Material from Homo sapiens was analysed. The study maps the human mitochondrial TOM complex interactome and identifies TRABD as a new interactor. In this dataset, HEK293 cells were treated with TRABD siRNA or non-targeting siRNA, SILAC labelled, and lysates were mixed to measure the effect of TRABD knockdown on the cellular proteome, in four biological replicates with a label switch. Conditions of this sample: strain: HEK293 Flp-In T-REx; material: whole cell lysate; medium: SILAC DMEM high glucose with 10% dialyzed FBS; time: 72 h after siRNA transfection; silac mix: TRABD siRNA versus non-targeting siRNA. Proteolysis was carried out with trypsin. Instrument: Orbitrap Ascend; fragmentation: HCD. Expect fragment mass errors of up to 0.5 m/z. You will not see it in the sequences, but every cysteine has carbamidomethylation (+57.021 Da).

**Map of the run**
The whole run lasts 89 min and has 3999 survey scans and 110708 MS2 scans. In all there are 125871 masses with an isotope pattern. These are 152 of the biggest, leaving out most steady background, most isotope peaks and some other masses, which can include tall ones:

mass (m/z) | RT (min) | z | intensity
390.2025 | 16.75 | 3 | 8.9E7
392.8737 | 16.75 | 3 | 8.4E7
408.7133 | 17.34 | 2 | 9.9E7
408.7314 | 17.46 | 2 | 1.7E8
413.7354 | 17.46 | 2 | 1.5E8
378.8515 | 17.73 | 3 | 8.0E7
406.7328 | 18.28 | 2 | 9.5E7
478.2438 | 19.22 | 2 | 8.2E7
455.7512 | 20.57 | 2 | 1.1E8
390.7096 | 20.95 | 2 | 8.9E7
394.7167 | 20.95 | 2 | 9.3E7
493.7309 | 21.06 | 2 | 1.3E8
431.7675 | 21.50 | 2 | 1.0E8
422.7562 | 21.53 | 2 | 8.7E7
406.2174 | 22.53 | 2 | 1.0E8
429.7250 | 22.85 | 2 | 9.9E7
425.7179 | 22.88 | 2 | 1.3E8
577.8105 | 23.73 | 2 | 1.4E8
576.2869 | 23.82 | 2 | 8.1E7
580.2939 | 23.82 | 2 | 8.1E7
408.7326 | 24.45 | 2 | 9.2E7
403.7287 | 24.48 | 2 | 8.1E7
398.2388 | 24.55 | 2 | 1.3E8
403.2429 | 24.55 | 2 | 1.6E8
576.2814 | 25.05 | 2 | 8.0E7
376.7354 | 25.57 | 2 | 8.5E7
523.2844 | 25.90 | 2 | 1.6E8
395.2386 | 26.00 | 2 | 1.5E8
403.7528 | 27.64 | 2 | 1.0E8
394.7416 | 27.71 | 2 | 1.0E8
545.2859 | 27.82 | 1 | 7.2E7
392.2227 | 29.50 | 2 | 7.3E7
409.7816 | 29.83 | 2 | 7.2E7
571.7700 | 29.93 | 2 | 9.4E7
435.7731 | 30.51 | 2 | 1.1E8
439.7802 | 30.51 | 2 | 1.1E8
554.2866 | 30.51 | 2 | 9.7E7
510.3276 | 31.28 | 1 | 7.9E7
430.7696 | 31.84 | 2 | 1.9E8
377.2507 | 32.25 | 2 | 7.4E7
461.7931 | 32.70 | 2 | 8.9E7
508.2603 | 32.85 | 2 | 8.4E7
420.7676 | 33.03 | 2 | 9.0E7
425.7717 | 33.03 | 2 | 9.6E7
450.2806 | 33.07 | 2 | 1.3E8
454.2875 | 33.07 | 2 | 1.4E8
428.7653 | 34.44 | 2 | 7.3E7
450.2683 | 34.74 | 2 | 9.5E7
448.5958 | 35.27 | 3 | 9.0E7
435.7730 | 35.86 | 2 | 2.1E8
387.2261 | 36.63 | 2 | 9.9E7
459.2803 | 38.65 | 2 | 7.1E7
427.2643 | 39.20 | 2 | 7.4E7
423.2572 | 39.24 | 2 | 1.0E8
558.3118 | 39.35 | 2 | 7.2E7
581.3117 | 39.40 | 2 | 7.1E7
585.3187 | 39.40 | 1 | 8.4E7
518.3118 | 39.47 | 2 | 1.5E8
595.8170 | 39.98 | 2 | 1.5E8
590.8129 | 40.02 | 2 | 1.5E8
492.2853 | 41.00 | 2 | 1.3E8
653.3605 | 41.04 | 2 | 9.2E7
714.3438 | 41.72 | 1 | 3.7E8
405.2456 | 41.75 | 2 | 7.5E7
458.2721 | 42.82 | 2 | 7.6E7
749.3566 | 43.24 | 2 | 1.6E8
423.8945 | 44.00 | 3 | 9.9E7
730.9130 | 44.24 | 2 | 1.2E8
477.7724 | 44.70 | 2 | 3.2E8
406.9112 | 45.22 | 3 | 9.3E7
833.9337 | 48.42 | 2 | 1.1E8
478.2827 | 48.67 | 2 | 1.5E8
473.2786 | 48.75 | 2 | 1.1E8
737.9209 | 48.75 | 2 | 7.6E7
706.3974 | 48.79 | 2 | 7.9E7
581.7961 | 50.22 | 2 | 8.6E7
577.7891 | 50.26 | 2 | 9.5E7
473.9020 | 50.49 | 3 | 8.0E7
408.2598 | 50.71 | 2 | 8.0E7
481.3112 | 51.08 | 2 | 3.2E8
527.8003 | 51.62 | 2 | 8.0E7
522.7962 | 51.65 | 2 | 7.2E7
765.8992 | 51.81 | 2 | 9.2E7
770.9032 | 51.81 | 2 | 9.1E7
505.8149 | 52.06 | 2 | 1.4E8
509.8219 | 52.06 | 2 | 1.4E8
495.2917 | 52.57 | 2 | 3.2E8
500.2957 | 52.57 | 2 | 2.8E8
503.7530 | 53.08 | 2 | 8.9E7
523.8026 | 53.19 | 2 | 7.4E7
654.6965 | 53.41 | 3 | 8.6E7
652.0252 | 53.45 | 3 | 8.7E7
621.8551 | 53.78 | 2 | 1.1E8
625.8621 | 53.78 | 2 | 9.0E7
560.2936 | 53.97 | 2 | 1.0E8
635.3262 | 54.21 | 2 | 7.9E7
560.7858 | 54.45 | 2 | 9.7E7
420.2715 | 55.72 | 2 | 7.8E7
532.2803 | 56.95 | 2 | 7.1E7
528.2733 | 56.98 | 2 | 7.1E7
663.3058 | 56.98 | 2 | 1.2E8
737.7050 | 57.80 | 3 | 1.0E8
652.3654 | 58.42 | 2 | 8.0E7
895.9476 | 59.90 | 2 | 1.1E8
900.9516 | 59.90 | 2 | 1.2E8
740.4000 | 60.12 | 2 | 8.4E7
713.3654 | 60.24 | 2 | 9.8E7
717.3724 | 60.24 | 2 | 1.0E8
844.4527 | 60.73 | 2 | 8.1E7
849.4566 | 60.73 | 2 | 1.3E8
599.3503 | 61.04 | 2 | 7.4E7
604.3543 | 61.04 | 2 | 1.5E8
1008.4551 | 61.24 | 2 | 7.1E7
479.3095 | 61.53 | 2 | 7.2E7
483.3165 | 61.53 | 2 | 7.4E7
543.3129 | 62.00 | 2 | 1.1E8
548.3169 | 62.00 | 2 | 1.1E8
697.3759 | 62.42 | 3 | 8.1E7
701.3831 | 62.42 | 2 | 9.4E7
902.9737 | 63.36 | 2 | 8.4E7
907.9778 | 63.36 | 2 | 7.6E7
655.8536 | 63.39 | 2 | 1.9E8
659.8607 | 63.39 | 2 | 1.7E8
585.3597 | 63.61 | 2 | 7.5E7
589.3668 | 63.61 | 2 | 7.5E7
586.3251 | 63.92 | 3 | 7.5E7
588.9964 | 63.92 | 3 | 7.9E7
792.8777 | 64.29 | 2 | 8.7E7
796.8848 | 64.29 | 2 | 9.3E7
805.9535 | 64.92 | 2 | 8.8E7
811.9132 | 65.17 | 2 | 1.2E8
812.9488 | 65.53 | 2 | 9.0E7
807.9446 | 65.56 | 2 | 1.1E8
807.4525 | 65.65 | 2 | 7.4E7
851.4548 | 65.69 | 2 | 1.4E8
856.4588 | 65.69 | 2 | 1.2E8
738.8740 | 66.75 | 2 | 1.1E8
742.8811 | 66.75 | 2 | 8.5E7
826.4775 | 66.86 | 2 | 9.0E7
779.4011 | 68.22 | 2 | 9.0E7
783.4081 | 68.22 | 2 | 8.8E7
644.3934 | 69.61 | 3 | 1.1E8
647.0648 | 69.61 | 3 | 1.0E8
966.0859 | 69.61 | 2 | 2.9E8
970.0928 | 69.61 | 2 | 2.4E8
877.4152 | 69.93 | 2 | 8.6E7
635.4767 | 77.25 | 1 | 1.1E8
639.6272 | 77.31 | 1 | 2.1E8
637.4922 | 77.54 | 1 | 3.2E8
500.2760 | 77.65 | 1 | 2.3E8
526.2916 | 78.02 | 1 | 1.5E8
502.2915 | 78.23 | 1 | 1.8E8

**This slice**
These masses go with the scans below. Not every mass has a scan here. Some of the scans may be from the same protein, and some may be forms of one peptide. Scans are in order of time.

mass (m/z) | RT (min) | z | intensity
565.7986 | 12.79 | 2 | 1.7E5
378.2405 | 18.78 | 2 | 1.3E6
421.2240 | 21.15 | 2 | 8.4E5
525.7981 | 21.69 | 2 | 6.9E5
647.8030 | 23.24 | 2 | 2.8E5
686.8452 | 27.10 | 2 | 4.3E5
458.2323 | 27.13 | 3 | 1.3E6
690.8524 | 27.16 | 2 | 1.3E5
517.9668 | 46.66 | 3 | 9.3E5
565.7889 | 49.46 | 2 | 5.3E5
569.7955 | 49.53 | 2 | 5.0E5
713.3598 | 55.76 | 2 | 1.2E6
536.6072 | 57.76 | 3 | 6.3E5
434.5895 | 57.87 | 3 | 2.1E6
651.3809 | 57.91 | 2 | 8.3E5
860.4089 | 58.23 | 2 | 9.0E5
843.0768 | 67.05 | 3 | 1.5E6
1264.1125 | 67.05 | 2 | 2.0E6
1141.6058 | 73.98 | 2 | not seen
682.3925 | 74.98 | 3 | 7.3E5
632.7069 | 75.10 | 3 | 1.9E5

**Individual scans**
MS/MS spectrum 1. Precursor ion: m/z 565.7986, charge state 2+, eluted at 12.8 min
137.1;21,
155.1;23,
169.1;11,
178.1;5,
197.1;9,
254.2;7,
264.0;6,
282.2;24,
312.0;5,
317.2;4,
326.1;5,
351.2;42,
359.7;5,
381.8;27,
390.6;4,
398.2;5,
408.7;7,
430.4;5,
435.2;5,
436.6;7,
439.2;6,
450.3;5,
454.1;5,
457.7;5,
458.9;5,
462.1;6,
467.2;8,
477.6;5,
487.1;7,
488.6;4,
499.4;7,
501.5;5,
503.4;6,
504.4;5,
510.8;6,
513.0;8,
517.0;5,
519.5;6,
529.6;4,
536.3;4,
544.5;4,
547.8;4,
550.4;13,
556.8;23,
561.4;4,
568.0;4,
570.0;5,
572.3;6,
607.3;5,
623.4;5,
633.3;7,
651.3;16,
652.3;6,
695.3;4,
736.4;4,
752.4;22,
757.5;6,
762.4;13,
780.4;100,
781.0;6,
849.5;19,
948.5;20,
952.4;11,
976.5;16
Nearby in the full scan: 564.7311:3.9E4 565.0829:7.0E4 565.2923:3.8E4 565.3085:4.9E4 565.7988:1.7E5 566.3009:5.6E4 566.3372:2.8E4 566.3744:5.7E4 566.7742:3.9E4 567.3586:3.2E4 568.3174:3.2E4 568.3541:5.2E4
Ions assigned: 155.1 (y1 +K(+8)), 752.4 (y7), 849.5 (y8 +P), 282.2 (b2 +R(+10)D), 550.4 (b5 +PGN), 651.3 (b6 +T), 780.4 (b7 +E), 976.5 (b9 +PV), 137.1 (y1-H2O), 633.3 (b6-H2O), 762.4 (b7-H2O), 623.4 (a6), 948.5 (a9), 351.2 (a3 or y3), 556.8 (precursor-H2O++), 652.3 (b6 isotope)
Likeliest peptide: R(+10)DPGNTEPVK(+8)
Probability: 99%

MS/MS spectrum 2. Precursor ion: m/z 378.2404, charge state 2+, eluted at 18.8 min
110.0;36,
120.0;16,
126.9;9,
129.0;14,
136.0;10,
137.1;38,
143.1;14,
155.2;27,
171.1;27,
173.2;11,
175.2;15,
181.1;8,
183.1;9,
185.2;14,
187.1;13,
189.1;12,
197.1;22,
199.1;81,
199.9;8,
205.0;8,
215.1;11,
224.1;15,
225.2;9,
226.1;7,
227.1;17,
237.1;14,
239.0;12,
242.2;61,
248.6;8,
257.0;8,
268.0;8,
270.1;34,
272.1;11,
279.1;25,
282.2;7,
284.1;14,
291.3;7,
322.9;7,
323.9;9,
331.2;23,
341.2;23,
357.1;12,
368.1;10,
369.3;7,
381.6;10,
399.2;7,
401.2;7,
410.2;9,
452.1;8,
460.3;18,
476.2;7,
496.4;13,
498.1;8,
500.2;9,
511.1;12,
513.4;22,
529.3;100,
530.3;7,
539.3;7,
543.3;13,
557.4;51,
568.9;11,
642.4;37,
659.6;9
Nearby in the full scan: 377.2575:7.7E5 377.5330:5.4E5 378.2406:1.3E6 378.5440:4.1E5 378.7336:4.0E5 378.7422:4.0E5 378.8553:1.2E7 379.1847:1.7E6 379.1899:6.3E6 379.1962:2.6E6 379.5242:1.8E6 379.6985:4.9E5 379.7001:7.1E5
Ions assigned: 155.2 (y1 +K(+8)), 242.2 (y2 +S), 341.2 (y3 +V), 529.3 (y5 +ST), 642.4 (y6 +I), 227.1 (b2 +LI), 137.1 (y1-H2O), 224.1 (y2-H2O), 496.4 (b5-H2O), 199.1 (a2), 530.3 (y5 isotope)
Likeliest peptide: LISTVSK(+8)
Probability: 99%

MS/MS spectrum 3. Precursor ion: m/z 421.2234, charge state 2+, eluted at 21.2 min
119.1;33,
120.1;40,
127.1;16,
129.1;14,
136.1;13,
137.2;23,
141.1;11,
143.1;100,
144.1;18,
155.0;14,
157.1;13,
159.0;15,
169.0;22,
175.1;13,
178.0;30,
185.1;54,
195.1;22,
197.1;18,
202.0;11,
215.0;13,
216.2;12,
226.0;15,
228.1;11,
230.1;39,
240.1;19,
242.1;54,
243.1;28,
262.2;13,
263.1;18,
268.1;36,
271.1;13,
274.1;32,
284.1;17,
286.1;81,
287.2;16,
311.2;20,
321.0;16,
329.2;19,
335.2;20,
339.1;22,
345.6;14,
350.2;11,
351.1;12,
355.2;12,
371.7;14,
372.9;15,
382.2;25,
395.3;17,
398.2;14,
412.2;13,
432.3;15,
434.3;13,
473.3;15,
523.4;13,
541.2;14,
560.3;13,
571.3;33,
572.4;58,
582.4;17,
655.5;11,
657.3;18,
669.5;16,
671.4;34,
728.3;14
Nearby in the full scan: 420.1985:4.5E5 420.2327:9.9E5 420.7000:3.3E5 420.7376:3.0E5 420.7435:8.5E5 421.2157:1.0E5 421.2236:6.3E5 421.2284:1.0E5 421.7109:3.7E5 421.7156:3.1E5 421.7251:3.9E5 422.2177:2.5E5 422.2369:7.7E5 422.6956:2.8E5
Ions assigned: 185.1 (y1 +R(+10)), 329.2 (y3 +SG), 671.4 (y7), 728.3 (y8 +G), 398.2 (b5), 657.3 (b8 +DSG), 143.1 (a2), 242.1 (y2 or b3), 412.2 (precursor-H2O++)
Likeliest peptide: LGAGVDSGR(+10)
Probability: 70%
Alternatives: LGAPSPGDK 10%; something else 20%
Another sequence also explains some of the peaks.

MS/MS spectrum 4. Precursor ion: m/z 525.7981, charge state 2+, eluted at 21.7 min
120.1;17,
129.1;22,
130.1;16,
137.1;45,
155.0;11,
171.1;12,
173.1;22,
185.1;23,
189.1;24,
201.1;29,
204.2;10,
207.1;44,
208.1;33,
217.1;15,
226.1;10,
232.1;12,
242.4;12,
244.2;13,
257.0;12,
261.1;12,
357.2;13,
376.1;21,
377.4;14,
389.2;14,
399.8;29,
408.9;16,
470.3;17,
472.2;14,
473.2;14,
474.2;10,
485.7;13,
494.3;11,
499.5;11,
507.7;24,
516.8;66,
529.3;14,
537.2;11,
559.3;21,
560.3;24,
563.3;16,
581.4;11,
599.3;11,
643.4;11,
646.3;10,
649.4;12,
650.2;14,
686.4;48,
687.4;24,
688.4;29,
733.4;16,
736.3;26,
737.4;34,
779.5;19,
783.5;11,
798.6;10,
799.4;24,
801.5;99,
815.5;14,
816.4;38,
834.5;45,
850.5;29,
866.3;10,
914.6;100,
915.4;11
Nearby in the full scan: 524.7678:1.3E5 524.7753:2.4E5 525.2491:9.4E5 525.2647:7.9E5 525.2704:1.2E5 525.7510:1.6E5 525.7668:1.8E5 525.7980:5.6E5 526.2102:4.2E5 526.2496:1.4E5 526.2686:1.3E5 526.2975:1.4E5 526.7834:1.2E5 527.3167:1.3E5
Ions assigned: 185.1 (y1 +R(+10)), 357.2 (y3 +TA), 470.3 (y4 +L), 599.3 (y5 +E), 686.4 (y6 +S), 801.5 (y7 +D), 914.6 (y8 +L), 581.4 (b5), 866.3 (b8 +LTA), 783.5 (y7-H2O), 232.1 (b2-H2O), 563.3 (b5-H2O), 516.8 (precursor-H2O++), 687.4 (y6 isotope), 915.4 (y8 isotope)
Likeliest peptide: K(+8)LDSELTAR(+10)
Probability: 99%

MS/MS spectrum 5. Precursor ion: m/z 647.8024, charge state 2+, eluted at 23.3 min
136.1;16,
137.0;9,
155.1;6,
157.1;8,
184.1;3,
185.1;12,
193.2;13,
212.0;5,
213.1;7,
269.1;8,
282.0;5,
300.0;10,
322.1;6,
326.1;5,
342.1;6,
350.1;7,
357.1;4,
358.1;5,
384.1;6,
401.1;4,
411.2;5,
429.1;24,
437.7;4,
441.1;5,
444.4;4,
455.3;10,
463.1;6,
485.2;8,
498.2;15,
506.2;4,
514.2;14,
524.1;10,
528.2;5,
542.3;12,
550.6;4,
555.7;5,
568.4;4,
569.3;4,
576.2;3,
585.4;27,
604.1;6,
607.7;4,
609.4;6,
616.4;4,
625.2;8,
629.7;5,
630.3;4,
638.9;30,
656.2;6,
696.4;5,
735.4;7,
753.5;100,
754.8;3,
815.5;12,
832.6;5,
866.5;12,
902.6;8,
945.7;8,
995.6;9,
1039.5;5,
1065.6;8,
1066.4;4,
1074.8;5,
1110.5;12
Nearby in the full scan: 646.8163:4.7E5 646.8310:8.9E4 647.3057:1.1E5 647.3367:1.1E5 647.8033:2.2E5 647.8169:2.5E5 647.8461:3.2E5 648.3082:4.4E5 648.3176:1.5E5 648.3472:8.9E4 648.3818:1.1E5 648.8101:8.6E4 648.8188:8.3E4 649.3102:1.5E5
Ions assigned: 155.1 (y1 +K(+8)), 212.0 (y2 +G), 269.1 (y3 +G), 384.1 (y4 +D), 441.1 (y5 +G), 498.2 (y6 +G), 753.5 (y9 +PSA), 866.5 (y10 +L), 995.6 (y11 +E), 1110.5 (y12 +D), 555.7 (y12++), 185.1 (b2 +SP), 300.0 (b3 +D), 429.1 (b4 +E), 542.3 (b5 +L), 735.4 (y9-H2O), 411.2 (b4-H2O), 524.1 (b5-H2O), 157.1 (a2), 401.1 (a4), 514.2 (a5), 638.9 (precursor-H2O++)
Likeliest peptide: SPDELPSAGGDGGK(+8)
Probability: 99%

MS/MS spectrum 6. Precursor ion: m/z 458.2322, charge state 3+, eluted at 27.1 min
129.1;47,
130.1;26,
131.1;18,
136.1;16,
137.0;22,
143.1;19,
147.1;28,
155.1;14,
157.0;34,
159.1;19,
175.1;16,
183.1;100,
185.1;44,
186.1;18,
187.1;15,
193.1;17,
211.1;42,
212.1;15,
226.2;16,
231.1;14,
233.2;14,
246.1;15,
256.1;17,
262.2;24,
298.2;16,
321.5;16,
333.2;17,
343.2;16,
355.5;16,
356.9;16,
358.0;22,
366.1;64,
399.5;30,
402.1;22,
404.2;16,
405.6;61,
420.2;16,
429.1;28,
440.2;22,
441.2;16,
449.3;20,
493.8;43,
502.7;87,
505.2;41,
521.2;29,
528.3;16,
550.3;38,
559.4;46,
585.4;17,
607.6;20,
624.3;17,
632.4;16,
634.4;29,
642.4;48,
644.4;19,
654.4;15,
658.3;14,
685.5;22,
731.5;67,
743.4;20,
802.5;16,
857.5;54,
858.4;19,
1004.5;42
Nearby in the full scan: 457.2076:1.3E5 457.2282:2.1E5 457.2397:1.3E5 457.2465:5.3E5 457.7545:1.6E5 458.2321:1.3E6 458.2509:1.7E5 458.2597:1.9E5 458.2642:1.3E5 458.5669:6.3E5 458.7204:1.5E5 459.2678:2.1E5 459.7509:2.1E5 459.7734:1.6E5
Ions assigned: 147.1 (y1 +K), 262.2 (y2 +D), 333.2 (y3 +A), 404.2 (y4 +A), 505.2 (y5 +T), 642.4 (y6 +H), 857.5 (y8 +SQ), 1004.5 (y9 +F), 502.7 (y9++), 559.4 (y10++ +L), 405.6 (y11+++ +P), 159.1 (b2 +AS), 256.1 (b3 +P), 731.5 (b7), 366.1 (b7++), 858.4 (y8 isotope)
Likeliest peptide: ASPLFSQHTAADK
Probability: 99%

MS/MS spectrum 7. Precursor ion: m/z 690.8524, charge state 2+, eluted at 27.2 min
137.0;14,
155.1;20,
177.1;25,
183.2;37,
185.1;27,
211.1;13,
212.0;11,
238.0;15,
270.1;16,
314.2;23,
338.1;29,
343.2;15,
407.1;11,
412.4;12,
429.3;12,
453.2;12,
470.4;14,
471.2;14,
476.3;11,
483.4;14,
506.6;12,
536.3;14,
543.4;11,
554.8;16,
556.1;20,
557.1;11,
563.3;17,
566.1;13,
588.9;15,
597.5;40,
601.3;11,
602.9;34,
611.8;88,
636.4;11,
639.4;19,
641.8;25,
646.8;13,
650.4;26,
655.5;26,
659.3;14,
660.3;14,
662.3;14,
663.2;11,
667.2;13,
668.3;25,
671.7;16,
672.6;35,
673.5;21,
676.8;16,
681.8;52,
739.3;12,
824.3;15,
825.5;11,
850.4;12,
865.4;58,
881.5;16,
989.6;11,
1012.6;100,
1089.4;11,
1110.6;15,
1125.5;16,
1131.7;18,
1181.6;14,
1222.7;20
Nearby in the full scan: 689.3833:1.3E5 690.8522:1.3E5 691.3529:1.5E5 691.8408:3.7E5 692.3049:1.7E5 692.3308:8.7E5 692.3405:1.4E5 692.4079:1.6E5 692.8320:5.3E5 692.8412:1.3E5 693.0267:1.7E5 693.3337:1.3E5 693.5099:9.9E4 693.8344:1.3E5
Compared with scan 6, this peptide measures about 8.02 Da heavier. Moved by the same mass: that scan's y1 to 155.1, y2 to 270.1, y4 to 412.4, y6 to 650.4, y8 to 865.4.
Ions assigned: 155.1 (y1 +K(+8)), 270.1 (y2 +D), 412.4 (y4 +AA), 650.4 (y6 +HT), 865.4 (y8 +SQ), 1012.6 (y9 +F), 1125.5 (y10 +L), 563.3 (y10++), 1222.7 (y11 +P), 611.8 (y11++), 655.5 (y12++ +S), 602.9 (y11-H2O++), 850.4 (b8-H2O), 681.8 (precursor-H2O++)
Likeliest peptide: ASPLFSQHTAADK(+8)
Probability: 99%

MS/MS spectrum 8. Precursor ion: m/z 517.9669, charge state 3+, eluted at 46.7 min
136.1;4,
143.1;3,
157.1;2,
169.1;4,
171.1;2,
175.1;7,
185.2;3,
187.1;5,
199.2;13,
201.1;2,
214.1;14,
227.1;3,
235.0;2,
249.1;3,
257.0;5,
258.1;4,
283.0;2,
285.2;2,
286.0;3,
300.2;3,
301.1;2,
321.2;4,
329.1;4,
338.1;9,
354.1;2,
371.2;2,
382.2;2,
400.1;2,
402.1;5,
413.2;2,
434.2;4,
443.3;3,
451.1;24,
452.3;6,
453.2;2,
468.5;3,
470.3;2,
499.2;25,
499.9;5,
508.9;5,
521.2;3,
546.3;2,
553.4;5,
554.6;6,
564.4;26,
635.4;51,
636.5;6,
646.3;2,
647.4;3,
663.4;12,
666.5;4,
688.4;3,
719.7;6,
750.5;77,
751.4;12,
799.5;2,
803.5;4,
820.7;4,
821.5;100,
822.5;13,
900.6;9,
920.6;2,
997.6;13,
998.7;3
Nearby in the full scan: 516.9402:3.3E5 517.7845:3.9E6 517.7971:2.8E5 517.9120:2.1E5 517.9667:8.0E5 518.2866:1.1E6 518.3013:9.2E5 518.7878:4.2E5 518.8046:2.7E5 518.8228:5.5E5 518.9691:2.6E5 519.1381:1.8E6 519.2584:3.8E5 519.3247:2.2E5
Ions assigned: 185.2 (y1 +R(+10)), 553.4 (y5), 666.5 (y6 +L), 803.5 (y7 +H), 900.6 (y8 +P), 451.1 (y8++), 997.6 (y9 +P), 499.2 (y9++), 663.4 (y12++ +AEQ), 338.1 (y3-NH3), 635.4 (b6-NH3), 199.2 (a2), 636.5 (b6-NH3 isotope), 998.7 (y9 isotope)
Likeliest peptide: LIAEQPPHLTPGIR(+10)
Probability: 99%

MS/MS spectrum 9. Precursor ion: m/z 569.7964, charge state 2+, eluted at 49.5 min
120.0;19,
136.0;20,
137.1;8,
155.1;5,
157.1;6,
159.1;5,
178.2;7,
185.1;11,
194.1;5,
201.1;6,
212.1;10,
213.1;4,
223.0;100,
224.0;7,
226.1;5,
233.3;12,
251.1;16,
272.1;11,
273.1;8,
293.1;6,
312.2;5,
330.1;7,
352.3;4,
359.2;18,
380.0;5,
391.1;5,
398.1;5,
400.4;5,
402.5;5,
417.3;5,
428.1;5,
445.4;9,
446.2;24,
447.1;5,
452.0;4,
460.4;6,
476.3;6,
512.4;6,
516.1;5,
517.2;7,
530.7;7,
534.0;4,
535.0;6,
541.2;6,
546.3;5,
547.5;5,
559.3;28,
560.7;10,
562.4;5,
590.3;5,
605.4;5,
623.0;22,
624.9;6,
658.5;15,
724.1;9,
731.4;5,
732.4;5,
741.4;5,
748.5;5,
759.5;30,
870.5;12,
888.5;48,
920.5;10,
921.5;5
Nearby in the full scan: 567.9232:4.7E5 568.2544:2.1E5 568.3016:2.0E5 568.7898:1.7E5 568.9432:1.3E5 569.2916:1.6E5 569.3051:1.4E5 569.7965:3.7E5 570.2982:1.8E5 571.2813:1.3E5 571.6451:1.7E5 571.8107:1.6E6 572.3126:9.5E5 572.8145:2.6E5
Ions assigned: 155.1 (y1 +K(+8)), 212.1 (y2 +G), 359.2 (y3 +F), 446.2 (y4 +S), 559.3 (y5 +L), 658.5 (y6 +V), 759.5 (y7 +T), 888.5 (y8 +E), 251.1 (b2 +SY), 194.1 (y2-H2O), 428.1 (y4-H2O), 541.2 (y5-H2O), 741.4 (y7-H2O), 870.5 (y8-H2O), 223.0 (a2), 560.7 (precursor-H2O++), 120.0 (immonium F), 136.0 (immonium Y), 447.1 (y4 isotope)
Likeliest peptide: SYETVLSFGK(+8)
Probability: 99%

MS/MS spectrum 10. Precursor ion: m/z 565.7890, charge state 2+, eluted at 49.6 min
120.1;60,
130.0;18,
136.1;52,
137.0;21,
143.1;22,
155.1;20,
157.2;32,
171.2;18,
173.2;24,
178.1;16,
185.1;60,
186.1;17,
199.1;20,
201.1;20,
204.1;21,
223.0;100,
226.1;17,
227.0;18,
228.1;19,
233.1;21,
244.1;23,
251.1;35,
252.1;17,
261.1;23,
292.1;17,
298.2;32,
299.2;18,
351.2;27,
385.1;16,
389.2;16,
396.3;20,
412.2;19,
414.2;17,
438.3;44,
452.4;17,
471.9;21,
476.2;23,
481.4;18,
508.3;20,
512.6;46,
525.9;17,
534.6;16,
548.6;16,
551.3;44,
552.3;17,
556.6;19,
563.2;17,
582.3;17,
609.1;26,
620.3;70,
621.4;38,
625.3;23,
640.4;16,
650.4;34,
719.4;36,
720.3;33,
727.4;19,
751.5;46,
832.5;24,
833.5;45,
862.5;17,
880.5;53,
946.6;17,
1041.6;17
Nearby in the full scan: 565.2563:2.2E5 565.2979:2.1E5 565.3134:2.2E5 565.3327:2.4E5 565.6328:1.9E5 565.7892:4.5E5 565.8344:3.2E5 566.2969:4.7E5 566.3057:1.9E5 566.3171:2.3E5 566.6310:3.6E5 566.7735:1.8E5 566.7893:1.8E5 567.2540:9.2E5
Against scan 9, the neutral mass is about 8.01 Da lighter. Shared peaks include scan 9's b2. Moved by the same mass: scan 9's y2 to 204.1, y3 to 351.2, y4 to 438.3, y5 to 551.3, y6 to 650.4.
Ions assigned: 204.1 (y2 +GK), 351.2 (y3 +F), 438.3 (y4 +S), 551.3 (y5 +L), 650.4 (y6 +V), 751.5 (y7 +T), 880.5 (y8 +E), 251.1 (b2 +SY), 862.5 (y8-H2O), 233.1 (b2-H2O), 223.0 (a2), 120.1 (immonium F), 136.1 (immonium Y), 552.3 (y5 isotope)
Likeliest peptide: SYETVLSFGK
Probability: 99%

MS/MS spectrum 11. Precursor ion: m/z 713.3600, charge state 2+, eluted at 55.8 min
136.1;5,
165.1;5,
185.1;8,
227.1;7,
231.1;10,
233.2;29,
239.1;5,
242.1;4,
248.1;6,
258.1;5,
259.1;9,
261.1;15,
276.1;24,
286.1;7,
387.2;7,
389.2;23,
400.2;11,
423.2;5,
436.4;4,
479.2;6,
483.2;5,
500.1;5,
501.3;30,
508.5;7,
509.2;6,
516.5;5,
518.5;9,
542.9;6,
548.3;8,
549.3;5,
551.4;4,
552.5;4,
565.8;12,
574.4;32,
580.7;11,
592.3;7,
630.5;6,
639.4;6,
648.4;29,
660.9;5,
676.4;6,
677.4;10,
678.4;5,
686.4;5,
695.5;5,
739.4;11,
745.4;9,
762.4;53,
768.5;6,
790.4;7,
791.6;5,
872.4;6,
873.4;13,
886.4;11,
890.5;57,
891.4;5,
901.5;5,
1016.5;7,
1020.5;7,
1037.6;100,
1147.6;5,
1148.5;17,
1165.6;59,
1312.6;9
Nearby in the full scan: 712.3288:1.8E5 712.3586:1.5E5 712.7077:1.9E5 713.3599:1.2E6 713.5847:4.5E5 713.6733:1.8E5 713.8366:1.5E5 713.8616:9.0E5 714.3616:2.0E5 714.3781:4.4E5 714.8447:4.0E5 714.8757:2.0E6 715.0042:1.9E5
Ions assigned: 185.1 (y1 +R(+10)), 286.1 (y2 +T), 400.2 (y3 +N), 501.3 (y4 +T), 648.4 (y5 +F), 762.4 (y6 +N), 890.5 (y7 +Q), 1037.6 (y8 +F), 1165.6 (y9 +Q), 1312.6 (y10 +F), 261.1 (b2 +IF), 389.2 (b3 +Q), 483.2 (y4-H2O), 745.4 (y6-NH3), 872.4 (y7-H2O), 873.4 (y7-NH3), 1020.5 (y8-NH3), 1147.6 (y9-H2O), 1148.5 (y9-NH3), 574.4 (y9-H2O++), 233.2 (a2), 891.4 (y7 isotope)
Likeliest peptide: IFQFQNFTNTR(+10)
Probability: 99%

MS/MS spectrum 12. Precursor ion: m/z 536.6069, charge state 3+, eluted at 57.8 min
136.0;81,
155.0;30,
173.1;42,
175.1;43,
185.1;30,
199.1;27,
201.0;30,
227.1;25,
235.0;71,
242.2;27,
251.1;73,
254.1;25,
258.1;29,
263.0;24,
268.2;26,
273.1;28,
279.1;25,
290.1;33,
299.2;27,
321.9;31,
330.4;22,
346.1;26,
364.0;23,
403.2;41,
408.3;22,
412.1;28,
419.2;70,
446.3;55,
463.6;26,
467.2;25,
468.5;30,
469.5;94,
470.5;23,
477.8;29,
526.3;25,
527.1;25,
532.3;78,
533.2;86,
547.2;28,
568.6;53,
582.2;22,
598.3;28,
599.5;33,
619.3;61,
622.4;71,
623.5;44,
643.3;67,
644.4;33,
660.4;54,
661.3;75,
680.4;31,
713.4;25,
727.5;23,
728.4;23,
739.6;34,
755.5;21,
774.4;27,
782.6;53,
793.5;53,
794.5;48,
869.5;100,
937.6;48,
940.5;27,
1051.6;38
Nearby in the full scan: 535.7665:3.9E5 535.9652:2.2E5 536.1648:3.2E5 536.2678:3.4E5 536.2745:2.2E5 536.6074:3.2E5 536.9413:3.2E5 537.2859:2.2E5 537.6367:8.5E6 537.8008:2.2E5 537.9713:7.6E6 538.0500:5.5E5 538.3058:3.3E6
Ions assigned: 185.1 (y1 +R(+10)), 419.2 (y3 +PH), 532.3 (y4 +I), 619.3 (y5 +S), 782.6 (y6 +Y), 869.5 (y7 +S), 263.0 (b2 +YV), 739.6 (b6), 235.0 (a2), 598.3 (a5), 136.0 (immonium Y)
Likeliest peptide: YVFTDISYSIPHR(+10)
Probability: 99%

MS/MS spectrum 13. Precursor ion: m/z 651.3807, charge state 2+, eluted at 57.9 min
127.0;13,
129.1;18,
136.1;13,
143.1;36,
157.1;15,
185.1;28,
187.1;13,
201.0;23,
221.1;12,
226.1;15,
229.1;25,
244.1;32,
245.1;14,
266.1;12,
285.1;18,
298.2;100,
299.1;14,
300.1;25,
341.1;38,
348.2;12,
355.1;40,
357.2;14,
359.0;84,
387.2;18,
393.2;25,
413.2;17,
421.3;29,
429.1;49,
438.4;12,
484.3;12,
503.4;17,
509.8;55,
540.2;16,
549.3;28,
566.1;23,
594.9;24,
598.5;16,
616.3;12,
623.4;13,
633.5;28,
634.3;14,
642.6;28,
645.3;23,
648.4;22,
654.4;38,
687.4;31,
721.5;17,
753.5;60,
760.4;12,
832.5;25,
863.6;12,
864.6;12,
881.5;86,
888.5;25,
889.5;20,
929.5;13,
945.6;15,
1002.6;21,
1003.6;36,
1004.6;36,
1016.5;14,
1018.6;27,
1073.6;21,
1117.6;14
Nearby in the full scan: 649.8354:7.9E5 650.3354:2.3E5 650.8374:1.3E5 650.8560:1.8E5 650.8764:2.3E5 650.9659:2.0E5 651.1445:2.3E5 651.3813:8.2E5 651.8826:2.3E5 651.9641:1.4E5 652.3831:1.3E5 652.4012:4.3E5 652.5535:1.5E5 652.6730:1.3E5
Ions assigned: 185.1 (y1 +R(+10)), 298.2 (y2 +L), 413.2 (y3 +D), 654.4 (y5 +LQ), 753.5 (y6 +V), 881.5 (y7 +Q), 1018.6 (y8 +H), 509.8 (y8++), 594.9 (y10++ +GL), 421.3 (b4), 549.3 (b5 +Q), 648.4 (b6 +V), 1117.6 (b10), 863.6 (y7-H2O), 266.1 (b3-H2O), 143.1 (a2), 393.2 (a4), 642.6 (precursor-H2O++)
Likeliest peptide: LGLHQVLQDLR(+10)
Probability: 99%

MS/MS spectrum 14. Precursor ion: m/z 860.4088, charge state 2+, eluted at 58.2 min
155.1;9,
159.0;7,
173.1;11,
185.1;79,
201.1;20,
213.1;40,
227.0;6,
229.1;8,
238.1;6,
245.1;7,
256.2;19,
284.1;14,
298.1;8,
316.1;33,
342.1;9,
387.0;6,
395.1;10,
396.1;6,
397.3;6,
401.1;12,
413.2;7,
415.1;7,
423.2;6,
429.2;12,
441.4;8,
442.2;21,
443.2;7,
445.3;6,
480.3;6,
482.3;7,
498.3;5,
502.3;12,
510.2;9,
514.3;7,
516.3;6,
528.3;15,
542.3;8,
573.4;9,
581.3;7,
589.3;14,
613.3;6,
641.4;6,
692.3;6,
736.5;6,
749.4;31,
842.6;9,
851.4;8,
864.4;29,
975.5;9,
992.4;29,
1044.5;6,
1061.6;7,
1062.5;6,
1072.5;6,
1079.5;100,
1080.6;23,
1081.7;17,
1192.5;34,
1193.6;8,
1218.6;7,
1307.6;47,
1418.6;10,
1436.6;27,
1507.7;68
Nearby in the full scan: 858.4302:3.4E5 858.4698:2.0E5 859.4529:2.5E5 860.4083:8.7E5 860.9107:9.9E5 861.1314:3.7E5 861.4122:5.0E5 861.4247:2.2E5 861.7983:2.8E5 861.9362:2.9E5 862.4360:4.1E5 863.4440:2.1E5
Ions assigned: 155.1 (y1 +K(+8)), 442.2 (y3 +WT), 589.3 (y4 +F), 749.4 (y5 +C), 864.4 (y6 +D), 992.4 (y7 +Q), 1079.5 (y8 +S), 1192.5 (y9 +L), 1307.6 (y10 +D), 1436.6 (y11 +E), 1507.7 (y12 +A), 213.1 (b2 +LV), 284.1 (b3 +A), 413.2 (b4 +E), 528.3 (b5 +D), 641.4 (b6 +L), 238.1 (y2-H2O), 975.5 (y7-NH3), 1061.6 (y8-H2O), 1418.6 (y11-H2O), 395.1 (b4-H2O), 510.2 (b5-H2O), 185.1 (a2), 613.3 (a6), 256.2 (y2 or a3), 851.4 (precursor-H2O++), 159.0 (immonium W), 443.2 (y3 isotope), 1080.6 (y8 isotope), 1193.6 (y9 isotope)
Likeliest peptide: LVAEDLSQDCFWTK(+8)
Probability: 99%

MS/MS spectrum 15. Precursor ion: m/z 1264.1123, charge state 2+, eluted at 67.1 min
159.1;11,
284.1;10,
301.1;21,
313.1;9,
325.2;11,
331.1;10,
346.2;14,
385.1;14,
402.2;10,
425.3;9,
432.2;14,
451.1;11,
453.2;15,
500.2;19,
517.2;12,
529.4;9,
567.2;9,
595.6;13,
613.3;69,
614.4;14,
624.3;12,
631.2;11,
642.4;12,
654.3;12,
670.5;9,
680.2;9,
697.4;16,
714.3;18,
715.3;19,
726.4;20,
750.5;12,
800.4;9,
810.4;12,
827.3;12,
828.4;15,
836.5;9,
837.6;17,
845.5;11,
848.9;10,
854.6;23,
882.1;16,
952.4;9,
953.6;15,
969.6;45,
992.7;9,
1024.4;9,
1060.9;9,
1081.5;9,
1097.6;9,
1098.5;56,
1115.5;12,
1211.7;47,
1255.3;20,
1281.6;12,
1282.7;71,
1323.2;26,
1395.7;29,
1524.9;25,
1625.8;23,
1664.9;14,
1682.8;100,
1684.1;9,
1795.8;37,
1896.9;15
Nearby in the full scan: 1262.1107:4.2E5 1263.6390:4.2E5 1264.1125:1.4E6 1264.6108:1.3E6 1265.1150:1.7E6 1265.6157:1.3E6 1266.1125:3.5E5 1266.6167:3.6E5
Ions assigned: 325.2 (y3 +GLK(+8)), 453.2 (y4 +Q), 613.3 (y5 +C), 726.4 (y6 +I), 854.6 (y7 +Q), 969.6 (y8 +D), 1098.5 (y9 +E), 1211.7 (y10 +I), 1282.7 (y11 +A), 1395.7 (y12 +I), 1524.9 (y13 +E), 1625.8 (y14 +T), 1682.8 (y15 +G), 1795.8 (y16 +L), 301.1 (b2 +WN), 402.2 (b3 +T), 517.2 (b4 +D), 631.2 (b5 +N), 845.5 (b7 +TL), 836.5 (y7-H2O), 952.4 (y8-NH3), 1081.5 (y9-NH3), 284.1 (b2-NH3), 385.1 (b3-NH3), 500.2 (b4-NH3), 714.3 (b6-H2O), 715.3 (b6-NH3), 827.3 (b7-H2O), 828.4 (b7-NH3), 1115.5 (b10-NH3), 1896.9 (y17 or b17-H2O), 1255.3 (precursor-H2O++)
Likeliest peptide: WNTDNTLGTEIAIEDQICQGLK(+8)
Probability: 99%

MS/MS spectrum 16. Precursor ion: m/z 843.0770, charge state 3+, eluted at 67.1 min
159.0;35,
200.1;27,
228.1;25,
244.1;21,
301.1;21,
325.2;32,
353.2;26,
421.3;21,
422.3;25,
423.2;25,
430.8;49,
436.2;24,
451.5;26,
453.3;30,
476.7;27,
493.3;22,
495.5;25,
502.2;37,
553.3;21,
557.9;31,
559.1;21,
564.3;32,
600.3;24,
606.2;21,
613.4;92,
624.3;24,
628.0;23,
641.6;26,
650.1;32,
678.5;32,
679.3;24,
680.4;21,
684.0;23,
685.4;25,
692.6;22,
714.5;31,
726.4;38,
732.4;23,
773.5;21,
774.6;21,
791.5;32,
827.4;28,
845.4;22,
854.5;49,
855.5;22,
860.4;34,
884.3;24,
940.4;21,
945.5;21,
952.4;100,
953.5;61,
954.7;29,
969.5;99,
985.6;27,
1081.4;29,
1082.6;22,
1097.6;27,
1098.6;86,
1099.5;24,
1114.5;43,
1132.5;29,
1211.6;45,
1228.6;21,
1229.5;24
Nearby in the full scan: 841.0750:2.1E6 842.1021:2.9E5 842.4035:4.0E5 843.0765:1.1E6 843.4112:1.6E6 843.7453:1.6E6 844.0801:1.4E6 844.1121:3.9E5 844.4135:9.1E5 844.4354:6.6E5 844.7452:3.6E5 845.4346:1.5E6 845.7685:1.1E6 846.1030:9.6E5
Same neutral mass as scan 15, in a different charge state and at about the same time. Shared peaks include scan 15's y3, y4, y5, y6, y7, y8, y9 and y10.
Ions assigned: 325.2 (y3 +GLK(+8)), 453.3 (y4 +Q), 613.4 (y5 +C), 726.4 (y6 +I), 854.5 (y7 +Q), 969.5 (y8 +D), 1098.6 (y9 +E), 1211.6 (y10 +I), 301.1 (b2 +WN), 732.4 (b6), 845.4 (b7 +L), 1132.5 (b10 +GTE), 952.4 (y8-NH3), 827.4 (b7-H2O), 1228.6 (b11-NH3), 1114.5 (y20++ or b10-H2O), 159.0 (immonium W), 855.5 (y7 isotope), 953.5 (y8-NH3 isotope), 1099.5 (y9 isotope)
Likeliest peptide: WNTDNTLGTEIAIEDQICQGLK(+8)
Probability: 99%

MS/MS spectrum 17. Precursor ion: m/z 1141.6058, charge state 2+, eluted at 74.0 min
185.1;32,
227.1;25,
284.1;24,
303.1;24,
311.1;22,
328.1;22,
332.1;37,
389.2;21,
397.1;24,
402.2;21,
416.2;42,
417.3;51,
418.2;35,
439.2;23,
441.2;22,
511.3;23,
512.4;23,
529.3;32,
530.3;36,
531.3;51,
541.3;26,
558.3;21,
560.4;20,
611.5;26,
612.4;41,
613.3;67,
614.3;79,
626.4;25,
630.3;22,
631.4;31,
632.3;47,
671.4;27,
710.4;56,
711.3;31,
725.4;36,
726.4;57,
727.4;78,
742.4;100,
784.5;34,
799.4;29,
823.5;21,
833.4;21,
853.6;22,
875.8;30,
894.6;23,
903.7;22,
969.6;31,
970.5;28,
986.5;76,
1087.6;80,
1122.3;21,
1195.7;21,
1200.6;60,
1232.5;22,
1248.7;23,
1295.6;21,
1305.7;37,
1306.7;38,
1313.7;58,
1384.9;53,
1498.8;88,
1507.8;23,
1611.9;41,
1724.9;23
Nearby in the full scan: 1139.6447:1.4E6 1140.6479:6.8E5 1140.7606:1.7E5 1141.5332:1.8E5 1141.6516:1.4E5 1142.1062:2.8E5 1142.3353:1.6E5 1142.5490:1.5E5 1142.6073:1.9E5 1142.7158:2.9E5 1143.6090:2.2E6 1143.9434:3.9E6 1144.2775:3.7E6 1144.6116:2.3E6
Ions assigned: 185.1 (y1 +R(+10)), 332.1 (y2 +F), 560.4 (y4 +LD), 986.5 (y8), 1087.6 (y9 +T), 1200.6 (y10 +I), 1313.7 (y11 +L), 1384.9 (y12 +A), 1498.8 (y13 +N), 1611.9 (y14 +I), 1724.9 (y15 +L), 558.3 (b5), 671.4 (b6 +L), 784.5 (b7 +I), 969.6 (b9 +NA), 1195.7 (b11 +LI), 1295.6 (y11-H2O), 541.3 (b5-NH3), 402.2 (a4), 530.3 (a5)
Likeliest peptide: VGCLQLINALITPAEELDFR(+10)
Probability: 99%

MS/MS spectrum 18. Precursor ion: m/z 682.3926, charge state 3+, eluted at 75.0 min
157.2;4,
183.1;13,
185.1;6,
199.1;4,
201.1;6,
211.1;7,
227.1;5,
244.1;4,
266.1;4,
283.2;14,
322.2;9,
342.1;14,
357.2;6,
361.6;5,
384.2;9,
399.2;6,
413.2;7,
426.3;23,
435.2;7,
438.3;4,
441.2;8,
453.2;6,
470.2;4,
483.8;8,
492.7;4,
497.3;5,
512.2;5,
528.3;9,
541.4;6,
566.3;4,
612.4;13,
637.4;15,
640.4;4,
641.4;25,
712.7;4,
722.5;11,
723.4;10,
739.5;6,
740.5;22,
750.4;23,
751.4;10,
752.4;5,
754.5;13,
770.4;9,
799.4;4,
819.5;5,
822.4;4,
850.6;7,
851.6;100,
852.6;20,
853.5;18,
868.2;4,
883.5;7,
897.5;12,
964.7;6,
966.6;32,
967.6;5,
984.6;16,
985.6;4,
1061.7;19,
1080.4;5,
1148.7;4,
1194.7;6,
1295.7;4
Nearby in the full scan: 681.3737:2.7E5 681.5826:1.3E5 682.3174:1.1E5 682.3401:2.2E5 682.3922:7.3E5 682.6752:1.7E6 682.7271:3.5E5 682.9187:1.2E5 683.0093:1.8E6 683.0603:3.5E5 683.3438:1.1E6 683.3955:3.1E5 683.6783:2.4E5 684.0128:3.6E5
Ions assigned: 399.2 (y3 +LTR(+10)), 528.3 (y4 +E), 641.4 (y5 +L), 754.5 (y6 +I), 851.6 (y7 +P), 426.3 (y7++), 964.7 (y8 +L), 1061.7 (y9 +P), 1148.7 (y10 +S), 1295.7 (y11 +F), 322.2 (b3 +ALH), 435.2 (b4 +L), 637.4 (b6 +SD), 750.4 (b7 +L), 897.5 (b8 +F), 984.6 (b9 +S), 492.7 (b9++), 541.4 (b10++ +P), 1194.7 (b11 +L), 966.6 (b9-H2O), 483.8 (b9-H2O++), 157.2 (a2), 722.5 (a7), 751.4 (b7 isotope), 852.6 (y7 isotope), 967.6 (b9-H2O isotope), 985.6 (b9 isotope)
Likeliest peptide: ALHLSDLFSPLPILELTR(+10)
Probability: 99%

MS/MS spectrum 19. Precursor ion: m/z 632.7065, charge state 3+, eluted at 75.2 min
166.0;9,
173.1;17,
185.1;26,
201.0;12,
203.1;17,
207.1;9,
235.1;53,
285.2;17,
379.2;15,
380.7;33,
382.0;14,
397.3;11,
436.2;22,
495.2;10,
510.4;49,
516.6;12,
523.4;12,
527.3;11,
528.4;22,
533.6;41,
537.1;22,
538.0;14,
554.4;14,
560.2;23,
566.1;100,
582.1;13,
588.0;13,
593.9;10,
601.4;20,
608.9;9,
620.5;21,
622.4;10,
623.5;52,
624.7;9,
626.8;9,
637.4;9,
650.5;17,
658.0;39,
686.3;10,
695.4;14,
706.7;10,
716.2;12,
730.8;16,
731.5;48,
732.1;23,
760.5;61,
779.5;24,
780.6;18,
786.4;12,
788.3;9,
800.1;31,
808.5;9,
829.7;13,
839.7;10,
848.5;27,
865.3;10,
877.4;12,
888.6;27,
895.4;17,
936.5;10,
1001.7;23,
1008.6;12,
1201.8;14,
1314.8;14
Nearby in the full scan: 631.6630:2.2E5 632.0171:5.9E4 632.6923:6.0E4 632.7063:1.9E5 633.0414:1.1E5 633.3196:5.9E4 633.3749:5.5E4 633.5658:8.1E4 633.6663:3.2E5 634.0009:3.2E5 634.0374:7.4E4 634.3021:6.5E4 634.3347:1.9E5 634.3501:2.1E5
Ions assigned: 185.1 (y1 +R(+10)), 397.3 (y3 +LV), 510.4 (y4 +L), 623.5 (y5 +L), 760.5 (y6 +H), 380.7 (y6++), 888.6 (y7 +Q), 1001.7 (y8 +L), 1201.8 (y10 +SI), 601.4 (y10++), 1314.8 (y11 +L), 658.0 (y11++), 731.5 (y12++ +F), 800.1 (y13++ +H), 848.5 (y14++ +P), 566.1 (y14+++), 201.0 (b2 +AE), 695.4 (b6), 895.4 (b8 +SI), 1008.6 (b9 +L), 637.4 (b11++ +QH), 839.7 (y14-H2O++), 877.4 (b8-H2O), 173.1 (a2), 554.4 (a5), 626.8 (precursor-H2O+++), 624.7 (y5 isotope)
Likeliest peptide: AEPHFLSILQHLLLVR(+10)
Probability: 99%

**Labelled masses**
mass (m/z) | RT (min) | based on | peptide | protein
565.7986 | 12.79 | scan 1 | R(+10)DPGNTEPVK(+8) | TSR1
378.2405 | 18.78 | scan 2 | LISTVSK(+8) | RRP15
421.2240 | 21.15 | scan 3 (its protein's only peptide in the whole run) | LGAGVDSGR(+10) (uncertain) | TRIM23, if the peptide is right (rests on one peptide)
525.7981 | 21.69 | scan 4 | K(+8)LDSELTAR(+10) | DIAPH1
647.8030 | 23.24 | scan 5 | SPDELPSAGGDGGK(+8) | DIAPH1
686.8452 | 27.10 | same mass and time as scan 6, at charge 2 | ASPLFSQHTAADK | TSR1
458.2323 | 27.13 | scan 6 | ASPLFSQHTAADK | TSR1
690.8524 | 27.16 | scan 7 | ASPLFSQHTAADK(+8) | TSR1
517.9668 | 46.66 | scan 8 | LIAEQPPHLTPGIR(+10) | PSPH
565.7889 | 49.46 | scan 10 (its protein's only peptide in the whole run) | SYETVLSFGK | REEP4 (rests on one peptide)
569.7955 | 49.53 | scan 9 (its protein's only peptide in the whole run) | SYETVLSFGK(+8) | REEP4 (rests on one peptide)
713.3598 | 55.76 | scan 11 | IFQFQNFTNTR(+10) | TSR1
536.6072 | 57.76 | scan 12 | YVFTDISYSIPHR(+10) | MRPS22
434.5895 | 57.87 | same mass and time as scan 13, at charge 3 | LGLHQVLQDLR(+10) | DIAPH1
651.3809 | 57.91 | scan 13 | LGLHQVLQDLR(+10) | DIAPH1
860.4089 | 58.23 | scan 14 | LVAEDLSQDCFWTK(+8) | DIAPH1
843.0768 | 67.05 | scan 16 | WNTDNTLGTEIAIEDQICQGLK(+8) | VDAC2
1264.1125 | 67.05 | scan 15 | WNTDNTLGTEIAIEDQICQGLK(+8) | VDAC2
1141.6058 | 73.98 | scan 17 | VGCLQLINALITPAEELDFR(+10) | DIAPH1
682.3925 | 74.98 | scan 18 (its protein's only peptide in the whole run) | ALHLSDLFSPLPILELTR(+10) | LRRC41 (rests on one peptide)
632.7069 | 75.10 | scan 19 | AEPHFLSILQHLLLVR(+10) | DIAPH1

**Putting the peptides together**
- Scans 1, 6, 7 and 11: 3 peptides of Pre-rRNA-processing protein TSR1 homolog (TSR1, Q2NL82). These scans cover residues 527-537, 600-609 and 625-637 of its 804 residues.
- Scans 4, 5, 13, 14, 17 and 19: 6 peptides of Protein diaphanous homolog 1 (DIAPH1, O60610). These scans cover residues 22-35, 312-331, 341-351, 406-421, 487-495 and 787-800 of its 1272 residues.